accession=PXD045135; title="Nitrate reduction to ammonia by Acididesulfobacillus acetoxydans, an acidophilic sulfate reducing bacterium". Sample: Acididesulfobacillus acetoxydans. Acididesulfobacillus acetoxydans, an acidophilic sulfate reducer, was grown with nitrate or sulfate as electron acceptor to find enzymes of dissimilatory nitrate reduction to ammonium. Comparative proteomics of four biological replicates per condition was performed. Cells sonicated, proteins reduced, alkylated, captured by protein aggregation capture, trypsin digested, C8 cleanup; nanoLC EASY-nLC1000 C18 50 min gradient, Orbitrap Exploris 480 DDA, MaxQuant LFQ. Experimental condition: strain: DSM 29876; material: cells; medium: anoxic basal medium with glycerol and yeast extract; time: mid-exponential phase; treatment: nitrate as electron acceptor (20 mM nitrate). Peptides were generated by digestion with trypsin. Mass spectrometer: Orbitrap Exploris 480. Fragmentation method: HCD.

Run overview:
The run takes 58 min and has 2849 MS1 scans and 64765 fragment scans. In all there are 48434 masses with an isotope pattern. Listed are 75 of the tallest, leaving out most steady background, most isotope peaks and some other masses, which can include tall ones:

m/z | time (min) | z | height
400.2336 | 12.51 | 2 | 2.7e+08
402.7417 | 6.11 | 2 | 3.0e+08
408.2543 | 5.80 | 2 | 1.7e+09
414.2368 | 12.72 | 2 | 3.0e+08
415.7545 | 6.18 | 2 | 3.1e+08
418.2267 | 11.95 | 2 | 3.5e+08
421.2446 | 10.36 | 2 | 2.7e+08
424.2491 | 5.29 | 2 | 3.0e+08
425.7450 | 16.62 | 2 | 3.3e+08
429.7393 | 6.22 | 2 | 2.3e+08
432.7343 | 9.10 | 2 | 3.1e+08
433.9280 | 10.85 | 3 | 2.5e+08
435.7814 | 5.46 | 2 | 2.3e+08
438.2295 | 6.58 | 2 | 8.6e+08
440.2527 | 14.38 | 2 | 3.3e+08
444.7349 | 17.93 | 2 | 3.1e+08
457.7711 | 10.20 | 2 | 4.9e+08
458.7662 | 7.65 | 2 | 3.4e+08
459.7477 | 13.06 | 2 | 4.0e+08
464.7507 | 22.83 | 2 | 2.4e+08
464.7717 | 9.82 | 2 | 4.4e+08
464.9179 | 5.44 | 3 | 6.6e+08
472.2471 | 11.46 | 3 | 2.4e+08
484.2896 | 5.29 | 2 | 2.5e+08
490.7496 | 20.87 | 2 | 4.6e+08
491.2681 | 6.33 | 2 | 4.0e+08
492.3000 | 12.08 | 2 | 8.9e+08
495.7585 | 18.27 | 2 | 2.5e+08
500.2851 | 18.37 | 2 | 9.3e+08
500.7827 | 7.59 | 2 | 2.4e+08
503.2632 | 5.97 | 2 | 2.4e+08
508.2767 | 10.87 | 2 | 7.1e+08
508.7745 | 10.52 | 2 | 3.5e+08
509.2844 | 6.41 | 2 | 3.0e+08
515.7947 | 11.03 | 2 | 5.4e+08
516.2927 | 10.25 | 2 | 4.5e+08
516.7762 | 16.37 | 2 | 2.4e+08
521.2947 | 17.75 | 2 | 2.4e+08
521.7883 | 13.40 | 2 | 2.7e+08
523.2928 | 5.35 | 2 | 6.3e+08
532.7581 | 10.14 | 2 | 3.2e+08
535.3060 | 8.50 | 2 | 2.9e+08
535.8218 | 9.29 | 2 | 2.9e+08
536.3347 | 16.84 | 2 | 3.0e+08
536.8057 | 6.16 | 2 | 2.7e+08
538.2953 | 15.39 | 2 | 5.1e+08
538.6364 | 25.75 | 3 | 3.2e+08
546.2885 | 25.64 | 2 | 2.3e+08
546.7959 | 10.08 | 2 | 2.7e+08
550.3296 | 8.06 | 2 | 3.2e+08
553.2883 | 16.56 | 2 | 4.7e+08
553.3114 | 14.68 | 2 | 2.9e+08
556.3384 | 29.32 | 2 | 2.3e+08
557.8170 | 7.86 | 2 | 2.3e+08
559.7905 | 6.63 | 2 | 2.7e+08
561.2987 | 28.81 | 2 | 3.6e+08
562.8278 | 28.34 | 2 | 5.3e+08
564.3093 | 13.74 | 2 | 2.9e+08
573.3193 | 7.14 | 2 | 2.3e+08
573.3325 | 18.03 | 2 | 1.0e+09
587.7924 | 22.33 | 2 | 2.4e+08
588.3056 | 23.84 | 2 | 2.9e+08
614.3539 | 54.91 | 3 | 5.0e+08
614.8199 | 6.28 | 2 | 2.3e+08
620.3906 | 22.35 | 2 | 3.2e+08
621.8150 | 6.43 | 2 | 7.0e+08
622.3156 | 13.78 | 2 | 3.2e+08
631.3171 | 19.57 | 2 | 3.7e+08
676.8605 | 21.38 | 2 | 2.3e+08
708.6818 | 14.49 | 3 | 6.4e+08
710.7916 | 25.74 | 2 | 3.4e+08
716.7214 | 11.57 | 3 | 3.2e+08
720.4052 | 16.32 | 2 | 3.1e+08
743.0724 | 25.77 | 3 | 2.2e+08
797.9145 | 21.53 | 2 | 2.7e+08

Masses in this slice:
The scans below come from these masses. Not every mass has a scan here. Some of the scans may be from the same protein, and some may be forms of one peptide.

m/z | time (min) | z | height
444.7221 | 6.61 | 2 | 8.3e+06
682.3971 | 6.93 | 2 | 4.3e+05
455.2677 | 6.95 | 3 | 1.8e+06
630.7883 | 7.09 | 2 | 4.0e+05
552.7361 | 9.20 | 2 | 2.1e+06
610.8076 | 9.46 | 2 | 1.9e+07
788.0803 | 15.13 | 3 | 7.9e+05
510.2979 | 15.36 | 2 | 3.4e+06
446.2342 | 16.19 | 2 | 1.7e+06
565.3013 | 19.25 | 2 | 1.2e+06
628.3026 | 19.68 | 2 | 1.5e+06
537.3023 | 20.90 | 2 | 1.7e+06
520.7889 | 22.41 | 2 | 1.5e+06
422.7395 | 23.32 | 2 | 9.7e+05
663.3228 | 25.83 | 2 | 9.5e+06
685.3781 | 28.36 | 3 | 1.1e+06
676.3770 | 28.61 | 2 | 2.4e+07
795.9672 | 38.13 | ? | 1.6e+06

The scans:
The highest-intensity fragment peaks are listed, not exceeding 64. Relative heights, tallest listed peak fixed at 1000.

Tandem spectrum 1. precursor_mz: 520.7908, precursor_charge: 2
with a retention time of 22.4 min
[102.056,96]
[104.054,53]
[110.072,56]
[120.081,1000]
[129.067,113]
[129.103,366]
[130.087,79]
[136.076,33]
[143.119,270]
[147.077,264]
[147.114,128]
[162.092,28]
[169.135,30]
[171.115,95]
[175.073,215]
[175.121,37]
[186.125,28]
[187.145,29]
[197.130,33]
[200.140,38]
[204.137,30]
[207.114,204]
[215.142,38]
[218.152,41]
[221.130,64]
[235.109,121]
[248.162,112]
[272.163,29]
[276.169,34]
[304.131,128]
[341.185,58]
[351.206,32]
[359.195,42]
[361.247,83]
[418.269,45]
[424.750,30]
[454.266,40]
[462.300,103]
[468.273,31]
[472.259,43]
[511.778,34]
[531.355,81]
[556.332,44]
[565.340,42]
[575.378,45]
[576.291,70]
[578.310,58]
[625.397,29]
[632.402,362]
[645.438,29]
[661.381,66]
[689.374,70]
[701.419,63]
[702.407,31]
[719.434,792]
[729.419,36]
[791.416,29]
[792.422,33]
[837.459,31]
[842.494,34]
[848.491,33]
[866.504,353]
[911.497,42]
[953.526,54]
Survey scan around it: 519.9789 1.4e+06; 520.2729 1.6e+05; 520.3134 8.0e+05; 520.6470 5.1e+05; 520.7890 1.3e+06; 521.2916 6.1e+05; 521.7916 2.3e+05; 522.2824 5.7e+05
Suggested sequence: SSFSGLTLTK
Conf.: very strong, 99%
Other contenders: none in contention
Peak identities: 147.114 (y1), 248.162 (y2), 361.247 (y3), 462.300 (y4), 575.378 (y5), 632.402 (y6), 719.434 (y7), 866.504 (y8), 175.073 (b2), 129.103 (y1-H2O), 130.087 (y1-NH3), 701.419 (y7-H2O), 702.407 (y7-NH3), 848.491 (y8-H2O), 424.750 (y8-H2O++), 304.131 (b3-H2O), 147.077 (a2), 511.778 (parent-H2O++), 143.119 (internal GL-CO), 171.115 (internal GL), 187.145 (internal LT-CO), 197.130 (internal LT-H2O), 207.114 (internal SF-CO), 215.142 (internal LT), 235.109 (internal SF), 272.163 (internal GLT), 359.195 (internal SGLT), 120.081 (imm F)

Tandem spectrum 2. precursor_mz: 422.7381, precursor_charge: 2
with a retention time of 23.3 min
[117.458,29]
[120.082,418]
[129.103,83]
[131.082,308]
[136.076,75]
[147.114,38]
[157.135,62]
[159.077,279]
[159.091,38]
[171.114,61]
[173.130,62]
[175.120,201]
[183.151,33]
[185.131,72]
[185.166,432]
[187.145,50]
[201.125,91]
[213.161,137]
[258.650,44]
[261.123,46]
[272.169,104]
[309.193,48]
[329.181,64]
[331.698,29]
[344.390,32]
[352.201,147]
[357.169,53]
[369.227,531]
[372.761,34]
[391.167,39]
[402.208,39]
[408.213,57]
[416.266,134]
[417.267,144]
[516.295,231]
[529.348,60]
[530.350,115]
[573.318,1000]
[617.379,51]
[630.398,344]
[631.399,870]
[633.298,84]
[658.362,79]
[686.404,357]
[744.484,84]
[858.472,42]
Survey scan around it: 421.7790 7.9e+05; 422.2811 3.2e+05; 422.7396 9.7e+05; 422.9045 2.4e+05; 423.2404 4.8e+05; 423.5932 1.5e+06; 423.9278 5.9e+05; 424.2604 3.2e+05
Suggested sequence: SALGFPPR
Conf.: very strong, 99%
Other contenders: none in contention
Peak identities: 175.120 (y1), 369.227 (y3), 516.295 (y4), 258.650 (y4++), 573.318 (y5), 686.404 (y6), 159.077 (b2), 329.181 (b4), 352.201 (y3-NH3), 131.082 (a2), 157.135 (internal AL-CO), 171.114 (internal LG), 185.131 (internal AL), 120.082 (imm F)

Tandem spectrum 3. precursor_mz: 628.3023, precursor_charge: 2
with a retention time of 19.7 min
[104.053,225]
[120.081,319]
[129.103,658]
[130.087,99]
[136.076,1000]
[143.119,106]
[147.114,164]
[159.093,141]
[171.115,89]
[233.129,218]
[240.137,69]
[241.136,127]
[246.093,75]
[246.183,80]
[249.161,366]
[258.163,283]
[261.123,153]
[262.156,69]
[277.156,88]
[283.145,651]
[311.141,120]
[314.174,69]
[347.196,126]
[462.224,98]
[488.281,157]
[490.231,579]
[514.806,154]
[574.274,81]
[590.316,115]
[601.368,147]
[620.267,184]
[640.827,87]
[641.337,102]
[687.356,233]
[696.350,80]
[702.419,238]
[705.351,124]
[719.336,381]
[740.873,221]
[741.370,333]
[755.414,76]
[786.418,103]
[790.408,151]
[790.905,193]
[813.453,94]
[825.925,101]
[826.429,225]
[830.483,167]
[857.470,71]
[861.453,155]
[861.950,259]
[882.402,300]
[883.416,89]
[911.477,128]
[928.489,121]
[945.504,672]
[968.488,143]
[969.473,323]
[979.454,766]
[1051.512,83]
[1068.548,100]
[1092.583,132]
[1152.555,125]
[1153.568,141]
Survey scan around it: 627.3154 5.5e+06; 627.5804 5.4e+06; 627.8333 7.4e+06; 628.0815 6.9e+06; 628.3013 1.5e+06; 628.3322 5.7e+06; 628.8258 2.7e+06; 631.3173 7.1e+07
Suggested sequence: YIPYVNDESR
Conf.: strong, 90%
Other contenders: none in contention
Peak identities: 620.267 (y5), 719.336 (y6), 882.402 (y7), 979.454 (y8), 490.231 (y8++), 277.156 (b2), 249.161 (a2), 136.076 (imm Y)

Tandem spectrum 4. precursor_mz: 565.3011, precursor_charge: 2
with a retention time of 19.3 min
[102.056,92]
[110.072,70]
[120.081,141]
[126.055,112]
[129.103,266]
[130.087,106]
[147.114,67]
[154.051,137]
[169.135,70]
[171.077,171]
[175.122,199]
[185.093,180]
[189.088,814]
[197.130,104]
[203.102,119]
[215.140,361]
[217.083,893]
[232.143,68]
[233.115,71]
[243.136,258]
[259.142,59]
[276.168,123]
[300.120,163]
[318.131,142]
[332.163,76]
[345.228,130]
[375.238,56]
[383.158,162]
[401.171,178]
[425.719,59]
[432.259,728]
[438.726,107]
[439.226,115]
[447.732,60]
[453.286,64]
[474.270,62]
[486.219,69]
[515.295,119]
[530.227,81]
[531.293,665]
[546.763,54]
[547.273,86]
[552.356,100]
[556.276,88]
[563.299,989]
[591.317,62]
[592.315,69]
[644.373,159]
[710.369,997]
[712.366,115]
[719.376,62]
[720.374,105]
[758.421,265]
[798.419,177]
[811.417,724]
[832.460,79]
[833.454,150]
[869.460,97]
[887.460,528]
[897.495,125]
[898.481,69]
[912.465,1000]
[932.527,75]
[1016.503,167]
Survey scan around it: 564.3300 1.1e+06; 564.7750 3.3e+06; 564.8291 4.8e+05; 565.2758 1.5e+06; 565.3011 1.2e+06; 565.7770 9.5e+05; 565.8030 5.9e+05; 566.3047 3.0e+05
Suggested sequence: LEENIGELGR
Conf.: very strong, 99%
Other contenders: none in contention
Peak identities: 175.122 (y1), 232.143 (y2), 345.228 (y3), 474.270 (y4), 531.293 (y5), 644.373 (y6), 758.421 (y7), 887.460 (y8), 1016.503 (y9), 243.136 (b2), 486.219 (b4), 869.460 (y8-H2O), 215.140 (a2), 102.056 (imm E)
Looks chimeric with: SETTFMGVTR, 2+, precursor 564.78. Ions: 217.083 (b2), 276.168 (y2), 318.131 (b3), 375.238 (y3), 432.259 (y4), 563.299 (y5), 710.369 (y6), 811.417 (y7), 912.465 (y8)

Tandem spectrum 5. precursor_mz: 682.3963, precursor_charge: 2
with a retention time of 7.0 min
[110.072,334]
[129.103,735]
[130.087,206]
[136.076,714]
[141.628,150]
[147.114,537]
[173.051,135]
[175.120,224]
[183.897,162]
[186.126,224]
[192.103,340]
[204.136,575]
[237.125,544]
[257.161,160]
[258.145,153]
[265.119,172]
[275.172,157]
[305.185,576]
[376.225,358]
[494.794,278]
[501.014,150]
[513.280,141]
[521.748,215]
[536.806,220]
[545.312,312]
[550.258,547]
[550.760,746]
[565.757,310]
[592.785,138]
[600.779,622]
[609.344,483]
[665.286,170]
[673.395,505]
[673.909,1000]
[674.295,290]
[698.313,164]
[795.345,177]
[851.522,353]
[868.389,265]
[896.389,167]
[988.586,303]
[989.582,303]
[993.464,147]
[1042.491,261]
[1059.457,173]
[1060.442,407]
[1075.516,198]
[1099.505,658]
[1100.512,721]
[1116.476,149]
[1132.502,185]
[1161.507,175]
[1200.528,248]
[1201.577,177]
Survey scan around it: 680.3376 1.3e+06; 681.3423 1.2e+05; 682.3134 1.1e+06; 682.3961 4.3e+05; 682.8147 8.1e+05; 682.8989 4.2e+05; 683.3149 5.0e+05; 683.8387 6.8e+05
Suggested sequence: RPAQVVSIHTQK
Conf.: strong, 90%
Other contenders: none in contention
Peak identities: 147.114 (y1), 275.172 (y2), 376.225 (y3), 513.280 (y4), 851.522 (b8), 988.586 (b9), 494.794 (b9++), 545.312 (b10++), 609.344 (b11++), 129.103 (y1-H2O), 130.087 (y1-NH3), 257.161 (y2-H2O), 258.145 (y2-NH3), 536.806 (b10-NH3++), 673.395 (parent-H2O++), 110.072 (imm H), 989.582 (b9 13C)

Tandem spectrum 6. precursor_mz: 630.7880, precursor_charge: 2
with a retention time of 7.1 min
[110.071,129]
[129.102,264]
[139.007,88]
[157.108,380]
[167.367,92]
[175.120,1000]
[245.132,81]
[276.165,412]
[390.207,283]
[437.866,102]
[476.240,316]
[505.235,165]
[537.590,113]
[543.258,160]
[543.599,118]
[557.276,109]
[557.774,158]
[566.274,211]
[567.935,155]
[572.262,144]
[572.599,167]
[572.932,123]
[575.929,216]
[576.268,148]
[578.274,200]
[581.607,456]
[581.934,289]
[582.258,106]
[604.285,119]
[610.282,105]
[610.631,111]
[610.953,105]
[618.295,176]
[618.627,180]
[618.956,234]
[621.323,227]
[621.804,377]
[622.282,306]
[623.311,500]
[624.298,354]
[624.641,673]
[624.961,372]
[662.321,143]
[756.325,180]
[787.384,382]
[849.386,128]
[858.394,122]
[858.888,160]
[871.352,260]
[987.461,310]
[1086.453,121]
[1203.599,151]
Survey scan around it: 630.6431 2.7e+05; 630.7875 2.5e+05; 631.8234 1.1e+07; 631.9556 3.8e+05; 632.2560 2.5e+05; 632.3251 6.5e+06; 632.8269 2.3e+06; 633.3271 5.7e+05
Suggested sequence: RASYYDDSQR
Conf.: strong, 90%
Other contenders: none in contention
Peak identities: 175.120 (y1), 390.207 (y3), 505.235 (y4), 756.325 (b6), 871.352 (b7), 1086.453 (b9), 157.108 (y1-H2O)

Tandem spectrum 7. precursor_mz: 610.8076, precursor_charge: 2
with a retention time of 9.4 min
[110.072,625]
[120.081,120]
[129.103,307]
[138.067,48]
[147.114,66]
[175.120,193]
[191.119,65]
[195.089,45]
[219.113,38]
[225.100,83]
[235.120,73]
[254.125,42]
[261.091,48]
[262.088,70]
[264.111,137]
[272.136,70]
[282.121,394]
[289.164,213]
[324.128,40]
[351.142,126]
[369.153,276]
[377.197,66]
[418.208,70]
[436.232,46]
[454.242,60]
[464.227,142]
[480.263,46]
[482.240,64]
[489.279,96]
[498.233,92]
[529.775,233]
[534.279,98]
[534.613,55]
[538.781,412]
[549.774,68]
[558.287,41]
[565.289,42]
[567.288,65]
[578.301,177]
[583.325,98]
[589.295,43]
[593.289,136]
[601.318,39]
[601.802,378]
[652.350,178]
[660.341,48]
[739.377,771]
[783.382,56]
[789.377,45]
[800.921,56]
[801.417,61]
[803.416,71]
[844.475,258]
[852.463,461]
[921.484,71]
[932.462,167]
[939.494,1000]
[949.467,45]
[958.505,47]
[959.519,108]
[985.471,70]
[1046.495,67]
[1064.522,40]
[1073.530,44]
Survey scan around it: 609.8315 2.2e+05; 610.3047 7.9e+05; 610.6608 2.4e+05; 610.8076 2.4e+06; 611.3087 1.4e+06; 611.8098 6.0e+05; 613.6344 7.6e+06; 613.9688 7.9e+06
Suggested sequence: SGHSISYTVNR
Conf.: very strong, 99%
Other contenders: none in contention
Peak identities: 175.120 (y1), 289.164 (y2), 489.279 (y4), 652.350 (y5), 739.377 (y6), 852.463 (y7), 939.494 (y8), 538.781 (y9++), 567.288 (y10++), 282.121 (b3), 369.153 (b4), 482.240 (b5), 932.462 (b9), 1046.495 (b10), 272.136 (y2-NH3), 921.484 (y8-H2O), 529.775 (y9-H2O++), 558.287 (y10-H2O++), 264.111 (b3-H2O), 351.142 (b4-H2O), 464.227 (b5-H2O), 254.125 (a3), 454.242 (a5), 601.802 (parent-H2O++), 195.089 (internal GH), 225.100 (internal HS), 110.072 (imm H)

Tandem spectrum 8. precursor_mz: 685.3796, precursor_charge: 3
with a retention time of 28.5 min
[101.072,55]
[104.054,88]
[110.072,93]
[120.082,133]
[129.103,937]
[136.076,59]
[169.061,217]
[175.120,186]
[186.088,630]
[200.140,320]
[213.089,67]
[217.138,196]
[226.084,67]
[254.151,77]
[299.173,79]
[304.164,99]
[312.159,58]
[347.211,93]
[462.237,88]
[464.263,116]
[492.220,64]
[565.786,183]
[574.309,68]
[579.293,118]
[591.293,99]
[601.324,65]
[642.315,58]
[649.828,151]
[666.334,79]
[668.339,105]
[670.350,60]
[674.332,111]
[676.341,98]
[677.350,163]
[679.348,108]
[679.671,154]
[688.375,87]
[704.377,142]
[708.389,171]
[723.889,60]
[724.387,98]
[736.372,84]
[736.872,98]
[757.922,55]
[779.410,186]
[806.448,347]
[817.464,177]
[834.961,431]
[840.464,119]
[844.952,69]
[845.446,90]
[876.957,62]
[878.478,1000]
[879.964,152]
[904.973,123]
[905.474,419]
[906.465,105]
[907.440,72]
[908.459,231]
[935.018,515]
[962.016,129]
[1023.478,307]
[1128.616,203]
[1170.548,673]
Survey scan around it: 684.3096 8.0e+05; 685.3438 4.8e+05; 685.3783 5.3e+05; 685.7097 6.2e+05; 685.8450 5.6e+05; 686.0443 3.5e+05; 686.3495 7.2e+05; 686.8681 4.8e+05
Suggested sequence: GQLSGPVTLGLQITDENRR
Conf.: very strong, 99%
Other contenders: none in contention
Peak identities: 175.120 (y1), 574.309 (y4), 601.324 (y10++), 708.389 (y12++), 757.922 (y13++), 806.448 (y14++), 834.961 (y15++), 878.478 (y16++), 935.018 (y17++), 186.088 (b2), 299.173 (b3), 169.061 (b2-NH3), 254.151 (internal GPV), 101.072 (imm Q)
Looks chimeric with: AKFDETVDAAFR, 2+, precursor 685.35. Ions: 200.140 (b2), 347.211 (b3), 462.237 (b4), 464.263 (y4), 579.293 (y5), 779.410 (y7), 1023.478 (y9), 1170.548 (y10)

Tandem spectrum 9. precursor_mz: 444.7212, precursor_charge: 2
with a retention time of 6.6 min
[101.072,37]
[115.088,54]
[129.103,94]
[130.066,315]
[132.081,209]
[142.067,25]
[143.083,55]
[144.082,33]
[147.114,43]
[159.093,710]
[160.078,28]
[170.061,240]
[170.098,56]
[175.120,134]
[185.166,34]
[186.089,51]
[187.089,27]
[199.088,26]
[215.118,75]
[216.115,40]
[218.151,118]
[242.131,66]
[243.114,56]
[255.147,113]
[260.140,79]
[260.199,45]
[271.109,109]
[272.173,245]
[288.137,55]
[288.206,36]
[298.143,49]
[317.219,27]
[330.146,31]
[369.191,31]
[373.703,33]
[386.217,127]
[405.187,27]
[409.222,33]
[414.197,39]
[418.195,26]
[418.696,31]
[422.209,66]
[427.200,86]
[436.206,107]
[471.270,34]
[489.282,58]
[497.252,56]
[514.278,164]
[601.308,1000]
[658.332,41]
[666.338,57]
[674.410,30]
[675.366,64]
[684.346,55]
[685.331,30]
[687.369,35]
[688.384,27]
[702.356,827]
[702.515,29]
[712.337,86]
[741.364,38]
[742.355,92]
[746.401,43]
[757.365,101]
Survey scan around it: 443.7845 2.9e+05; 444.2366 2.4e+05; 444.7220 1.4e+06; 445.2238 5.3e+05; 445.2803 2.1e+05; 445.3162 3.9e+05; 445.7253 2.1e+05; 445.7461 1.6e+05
Suggested sequence: WTSQNPR
Conf.: very strong, 99%
Other contenders: none in contention
Peak identities: 175.120 (y1), 272.173 (y2), 386.217 (y3), 514.278 (y4), 601.308 (y5), 702.356 (y6), 288.137 (b2), 255.147 (y2-NH3), 369.191 (y3-NH3), 497.252 (y4-NH3), 684.346 (y6-H2O), 685.331 (y6-NH3), 260.140 (a2), 436.206 (parent-NH3++), 101.072 (imm Q), 159.093 (imm W)

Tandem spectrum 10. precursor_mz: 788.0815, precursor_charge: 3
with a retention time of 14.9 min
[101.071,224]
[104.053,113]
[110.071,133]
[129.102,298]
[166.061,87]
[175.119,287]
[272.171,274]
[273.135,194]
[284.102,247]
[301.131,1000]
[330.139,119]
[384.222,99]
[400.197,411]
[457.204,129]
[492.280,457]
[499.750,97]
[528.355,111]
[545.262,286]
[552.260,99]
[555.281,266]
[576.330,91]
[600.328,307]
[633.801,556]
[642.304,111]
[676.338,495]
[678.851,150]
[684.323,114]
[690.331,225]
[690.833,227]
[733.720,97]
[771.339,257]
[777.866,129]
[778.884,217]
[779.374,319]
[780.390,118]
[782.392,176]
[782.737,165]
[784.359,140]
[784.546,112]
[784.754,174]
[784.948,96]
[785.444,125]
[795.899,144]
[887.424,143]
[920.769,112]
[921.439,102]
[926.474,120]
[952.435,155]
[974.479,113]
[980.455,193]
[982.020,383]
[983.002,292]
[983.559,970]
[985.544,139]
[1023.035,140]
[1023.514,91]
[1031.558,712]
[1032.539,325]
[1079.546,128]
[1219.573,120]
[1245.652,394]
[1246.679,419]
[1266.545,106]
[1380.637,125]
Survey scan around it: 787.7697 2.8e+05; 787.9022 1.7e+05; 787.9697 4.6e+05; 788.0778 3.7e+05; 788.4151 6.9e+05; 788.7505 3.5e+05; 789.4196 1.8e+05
Suggested sequence: YHVTGLTHGENGLPTGKPEVAGK
Conf.: strong, 90%
Other contenders: none in contention
Peak identities: 600.328 (y6), 785.444 (y8), 983.559 (y10), 492.280 (y10++), 982.020 (y20++), 1031.558 (y21++), 733.720 (y22+++), 301.131 (b2), 400.197 (b3), 633.801 (b12++), 690.331 (b13++), 129.102 (y1-H2O), 384.222 (y8-H2O++), 1023.035 (y21-NH3++), 780.390 (b15-H2O++), 273.135 (a2), 782.392 (parent-NH3+++), 110.071 (imm H), 690.833 (b13++ 13C)

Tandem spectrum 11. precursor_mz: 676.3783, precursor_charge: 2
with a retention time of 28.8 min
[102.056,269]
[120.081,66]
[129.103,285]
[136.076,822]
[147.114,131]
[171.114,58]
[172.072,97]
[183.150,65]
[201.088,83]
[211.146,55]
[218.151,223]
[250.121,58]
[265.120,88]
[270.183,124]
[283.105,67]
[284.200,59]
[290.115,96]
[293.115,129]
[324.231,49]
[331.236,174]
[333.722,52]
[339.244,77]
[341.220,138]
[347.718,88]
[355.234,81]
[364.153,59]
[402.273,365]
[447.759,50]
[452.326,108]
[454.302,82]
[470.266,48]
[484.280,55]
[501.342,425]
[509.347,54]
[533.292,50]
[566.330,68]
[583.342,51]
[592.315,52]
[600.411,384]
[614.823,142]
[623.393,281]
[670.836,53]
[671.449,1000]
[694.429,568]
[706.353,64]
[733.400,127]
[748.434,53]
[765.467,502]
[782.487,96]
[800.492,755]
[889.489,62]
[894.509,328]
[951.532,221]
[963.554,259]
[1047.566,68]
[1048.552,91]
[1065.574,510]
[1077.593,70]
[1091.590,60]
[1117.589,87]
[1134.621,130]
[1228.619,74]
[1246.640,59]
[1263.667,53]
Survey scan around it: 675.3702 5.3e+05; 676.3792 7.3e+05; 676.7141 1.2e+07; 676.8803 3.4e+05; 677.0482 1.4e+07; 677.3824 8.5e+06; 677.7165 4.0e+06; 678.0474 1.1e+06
Suggested sequence: FLTTGVGSVPFAR
Conf.: strong, 90%
Other contenders: none in contention
Peak identities: 733.400 (y7), 889.489 (y9), 1091.590 (y11), 120.081 (imm F)
Looks chimeric with: KPLLGNAAEGNYEAVVALAK, 3+, precursor 676.71. Ions: 147.114 (y1), 218.151 (y2), 331.236 (y3), 402.273 (y4), 452.326 (b4), 501.342 (y5), 509.347 (b5), 600.411 (y6), 671.449 (y7), 694.429 (b7), 765.467 (b8), 800.492 (y8), 894.509 (b9), 951.532 (b10), 963.554 (y9), 1065.574 (b11), 1077.593 (y10), 1134.621 (y11)

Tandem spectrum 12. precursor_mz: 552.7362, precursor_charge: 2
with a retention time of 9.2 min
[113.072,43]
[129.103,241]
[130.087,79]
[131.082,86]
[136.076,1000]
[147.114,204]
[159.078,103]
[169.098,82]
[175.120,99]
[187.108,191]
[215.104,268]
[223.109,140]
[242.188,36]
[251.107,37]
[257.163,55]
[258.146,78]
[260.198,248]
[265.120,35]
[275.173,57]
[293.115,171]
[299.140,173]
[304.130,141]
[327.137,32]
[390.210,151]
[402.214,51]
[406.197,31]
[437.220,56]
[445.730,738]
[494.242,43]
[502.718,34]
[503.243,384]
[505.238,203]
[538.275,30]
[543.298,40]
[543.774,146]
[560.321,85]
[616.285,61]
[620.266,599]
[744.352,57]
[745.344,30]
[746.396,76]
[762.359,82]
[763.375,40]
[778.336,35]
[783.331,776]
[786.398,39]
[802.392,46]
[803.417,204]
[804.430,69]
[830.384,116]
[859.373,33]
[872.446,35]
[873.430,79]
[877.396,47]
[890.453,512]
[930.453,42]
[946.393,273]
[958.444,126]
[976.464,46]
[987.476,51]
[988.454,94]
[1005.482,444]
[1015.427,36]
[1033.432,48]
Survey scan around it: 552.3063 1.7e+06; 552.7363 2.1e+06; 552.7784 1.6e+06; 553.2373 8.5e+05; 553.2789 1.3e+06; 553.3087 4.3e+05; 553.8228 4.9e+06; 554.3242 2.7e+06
Compared with scan 6, the neutral mass is about 156.10 Da lighter. Shared peaks include that scan's y1, y3 and y4.
Suggested sequence: ASYYDDSQR
Conf.: very strong, 99%
Other contenders: none in contention
Peak identities: 175.120 (y1), 390.210 (y3), 505.238 (y4), 620.266 (y5), 783.331 (y6), 946.393 (y7), 1033.432 (y8), 159.078 (b2), 1015.427 (y8-H2O), 304.130 (b3-H2O), 131.082 (a2), 136.076 (imm Y)

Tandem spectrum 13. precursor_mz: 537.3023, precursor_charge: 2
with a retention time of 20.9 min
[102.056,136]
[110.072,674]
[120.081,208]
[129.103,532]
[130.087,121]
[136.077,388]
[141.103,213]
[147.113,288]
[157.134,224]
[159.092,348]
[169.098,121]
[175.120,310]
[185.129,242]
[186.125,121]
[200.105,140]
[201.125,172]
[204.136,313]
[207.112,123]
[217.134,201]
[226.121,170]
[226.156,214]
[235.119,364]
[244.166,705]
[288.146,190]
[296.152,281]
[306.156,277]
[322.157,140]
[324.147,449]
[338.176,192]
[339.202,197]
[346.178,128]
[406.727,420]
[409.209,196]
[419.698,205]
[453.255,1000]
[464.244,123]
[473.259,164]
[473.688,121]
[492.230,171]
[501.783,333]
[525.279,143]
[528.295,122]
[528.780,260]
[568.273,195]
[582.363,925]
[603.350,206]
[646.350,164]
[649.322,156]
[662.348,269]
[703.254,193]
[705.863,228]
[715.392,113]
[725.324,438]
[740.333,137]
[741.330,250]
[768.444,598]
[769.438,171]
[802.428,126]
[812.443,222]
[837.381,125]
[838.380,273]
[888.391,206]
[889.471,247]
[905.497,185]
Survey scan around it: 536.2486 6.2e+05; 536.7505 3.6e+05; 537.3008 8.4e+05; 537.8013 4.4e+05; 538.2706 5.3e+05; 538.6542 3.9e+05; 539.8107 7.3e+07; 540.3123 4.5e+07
Suggested sequence: APHWPQLPK
Conf.: very strong, 99%
Other contenders: none in contention
Peak identities: 147.113 (y1), 244.166 (y2), 582.363 (y5), 768.444 (y6), 905.497 (y7), 453.255 (y7++), 501.783 (y8++), 169.098 (b2), 306.156 (b3), 464.244 (b8++), 129.103 (y1-H2O), 130.087 (y1-NH3), 226.156 (y2-H2O), 288.146 (b3-H2O), 141.103 (a2), 528.295 (parent-H2O++), 528.780 (parent-NH3++), 339.202 (internal PQL), 110.072 (imm H), 159.092 (imm W)

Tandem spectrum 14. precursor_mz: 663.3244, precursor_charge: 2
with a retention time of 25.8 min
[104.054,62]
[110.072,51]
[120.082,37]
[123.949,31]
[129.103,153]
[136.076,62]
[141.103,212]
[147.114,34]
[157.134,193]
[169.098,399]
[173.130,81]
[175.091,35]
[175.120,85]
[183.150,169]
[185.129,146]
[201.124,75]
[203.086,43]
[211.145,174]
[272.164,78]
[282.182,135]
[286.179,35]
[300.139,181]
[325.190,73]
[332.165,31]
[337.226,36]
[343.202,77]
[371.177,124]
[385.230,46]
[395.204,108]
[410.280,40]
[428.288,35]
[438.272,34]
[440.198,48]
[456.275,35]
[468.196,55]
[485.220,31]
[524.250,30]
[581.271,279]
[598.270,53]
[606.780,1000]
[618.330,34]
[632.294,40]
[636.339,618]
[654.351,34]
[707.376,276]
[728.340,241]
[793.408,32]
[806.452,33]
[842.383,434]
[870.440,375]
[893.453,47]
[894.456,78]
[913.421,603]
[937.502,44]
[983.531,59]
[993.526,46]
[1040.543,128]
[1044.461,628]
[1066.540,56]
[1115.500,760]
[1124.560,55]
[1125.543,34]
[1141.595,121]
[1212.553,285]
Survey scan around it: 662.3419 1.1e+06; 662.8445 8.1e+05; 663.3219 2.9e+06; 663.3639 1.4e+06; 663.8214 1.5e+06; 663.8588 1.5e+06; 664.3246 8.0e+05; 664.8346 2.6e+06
Suggested sequence: IPAMANFGEGYR
Conf.: very strong, 99%
Other contenders: none in contention
Peak identities: 175.120 (y1), 395.204 (y3), 524.250 (y4), 581.271 (y5), 728.340 (y6), 842.383 (y7), 913.421 (y8), 1044.461 (y9), 1115.500 (y10), 1212.553 (y11), 606.780 (y11++), 211.145 (b2), 282.182 (b3), 598.270 (y11-NH3++), 183.150 (a2), 141.103 (internal PA-CO), 169.098 (internal PA), 175.091 (internal AM-CO), 203.086 (internal AM), 300.139 (internal PAM), 371.177 (internal PAMA), 485.220 (internal PAMAN), 104.054 (imm M), 120.082 (imm F), 136.076 (imm Y)
Looks chimeric with: ALTGLYAPGSTFK, 2+, precursor 663.36. Ions: 147.114 (y1), 185.129 (b2), 286.179 (b3), 343.202 (b4), 636.339 (y6), 707.376 (y7), 870.440 (y8), 983.531 (y9), 1040.543 (y10), 1141.595 (y11)

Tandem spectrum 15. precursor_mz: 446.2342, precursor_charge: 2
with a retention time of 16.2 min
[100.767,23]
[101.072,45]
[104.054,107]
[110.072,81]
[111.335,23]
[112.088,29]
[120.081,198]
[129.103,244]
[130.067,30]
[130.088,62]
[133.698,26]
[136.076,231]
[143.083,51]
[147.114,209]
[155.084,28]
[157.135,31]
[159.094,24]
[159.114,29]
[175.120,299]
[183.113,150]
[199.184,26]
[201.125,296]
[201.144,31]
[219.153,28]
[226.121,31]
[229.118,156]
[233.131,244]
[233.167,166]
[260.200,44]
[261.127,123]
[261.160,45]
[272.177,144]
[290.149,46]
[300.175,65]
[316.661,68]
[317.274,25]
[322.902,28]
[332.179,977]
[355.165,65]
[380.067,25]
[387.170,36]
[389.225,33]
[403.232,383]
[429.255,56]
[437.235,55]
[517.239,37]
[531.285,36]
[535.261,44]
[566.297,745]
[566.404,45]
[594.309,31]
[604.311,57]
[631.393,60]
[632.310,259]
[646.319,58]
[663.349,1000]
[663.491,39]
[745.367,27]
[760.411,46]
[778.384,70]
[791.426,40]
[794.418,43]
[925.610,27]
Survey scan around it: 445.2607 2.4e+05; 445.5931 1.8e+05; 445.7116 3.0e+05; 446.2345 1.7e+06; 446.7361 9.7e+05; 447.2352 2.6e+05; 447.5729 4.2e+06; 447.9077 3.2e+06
Suggested sequence: LDPYLDR
Conf.: very strong, 99%
Other contenders: none in contention
Peak identities: 175.120 (y1), 290.149 (y2), 403.232 (y3), 566.297 (y4), 663.349 (y5), 332.179 (y5++), 778.384 (y6), 229.118 (b2), 646.319 (y5-NH3), 201.125 (a2), 233.131 (internal PY-CO), 261.127 (internal PY), 112.088 (imm R-NH3), 136.076 (imm Y)

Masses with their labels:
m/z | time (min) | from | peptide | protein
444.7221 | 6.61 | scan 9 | WTSQNPR | Antirepressor regulating drug resistance protein (A0A8S0Y225)
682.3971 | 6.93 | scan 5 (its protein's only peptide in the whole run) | RPAQVVSIHTQK | sepF (rests on one peptide)
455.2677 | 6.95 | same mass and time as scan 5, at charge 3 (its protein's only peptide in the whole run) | RPAQVVSIHTQK | sepF (rests on one peptide)
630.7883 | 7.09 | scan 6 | RASYYDDSQR | Methionine synthase vitamin-B12 independent (A0A8S0VYC9)
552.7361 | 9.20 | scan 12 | ASYYDDSQR | Methionine synthase vitamin-B12 independent (A0A8S0VYC9)
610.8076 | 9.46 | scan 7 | SGHSISYTVNR | Formate dehydrogenase subunit alpha (A0A8S0WPV3)
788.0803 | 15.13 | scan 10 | YHVTGLTHGENGLPTGKPEVAGK | 2-oxoglutarate synthase subunit KorA (A0A8S0W394)
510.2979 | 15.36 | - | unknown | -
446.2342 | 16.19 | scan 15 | LDPYLDR | 2-oxoglutarate synthase subunit KorA (A0A8S0W394)
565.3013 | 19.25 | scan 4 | LEENIGELGR | Methionine synthase vitamin-B12 independent (A0A8S0VYC9)
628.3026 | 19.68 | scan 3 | YIPYVNDESR | 2-oxoglutarate synthase subunit KorA (A0A8S0W394)
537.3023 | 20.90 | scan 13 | APHWPQLPK | Methionine synthase vitamin-B12 independent (A0A8S0VYC9)
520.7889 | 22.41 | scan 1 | SSFSGLTLTK | Antirepressor regulating drug resistance protein (A0A8S0Y225)
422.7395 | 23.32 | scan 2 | SALGFPPR | Methionine synthase vitamin-B12 independent (A0A8S0VYC9)
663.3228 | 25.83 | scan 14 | IPAMANFGEGYR | 2-oxoglutarate synthase subunit KorA (A0A8S0W394)
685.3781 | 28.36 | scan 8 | GQLSGPVTLGLQITDENRR | Methionine synthase vitamin-B12 independent (A0A8S0VYC9)
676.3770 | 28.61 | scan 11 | FLTTGVGSVPFAR | Methionine synthase vitamin-B12 independent (A0A8S0VYC9)
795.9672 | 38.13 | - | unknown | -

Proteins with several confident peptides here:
- Scans 1 and 9: 2 peptides of Antirepressor regulating drug resistance protein (DEACI_0897, A0A8S0Y225). These scans cover residues 442-448 and 609-618 of its 690 residues.
- Scans 2, 4, 6, 8, 11, 12 and 13: 7 peptides of Methionine synthase vitamin-B12 independent (DEACI_0215, A0A8S0VYC9). These scans cover residues 18-38, 53-61, 152-179 and 319-328 of its 371 residues.
- Scans 3, 10, 14 and 15: 4 peptides of 2-oxoglutarate synthase subunit KorA (DEACI_2105, A0A8S0W394). These scans cover residues 201-245 and 254-260 of its 372 residues.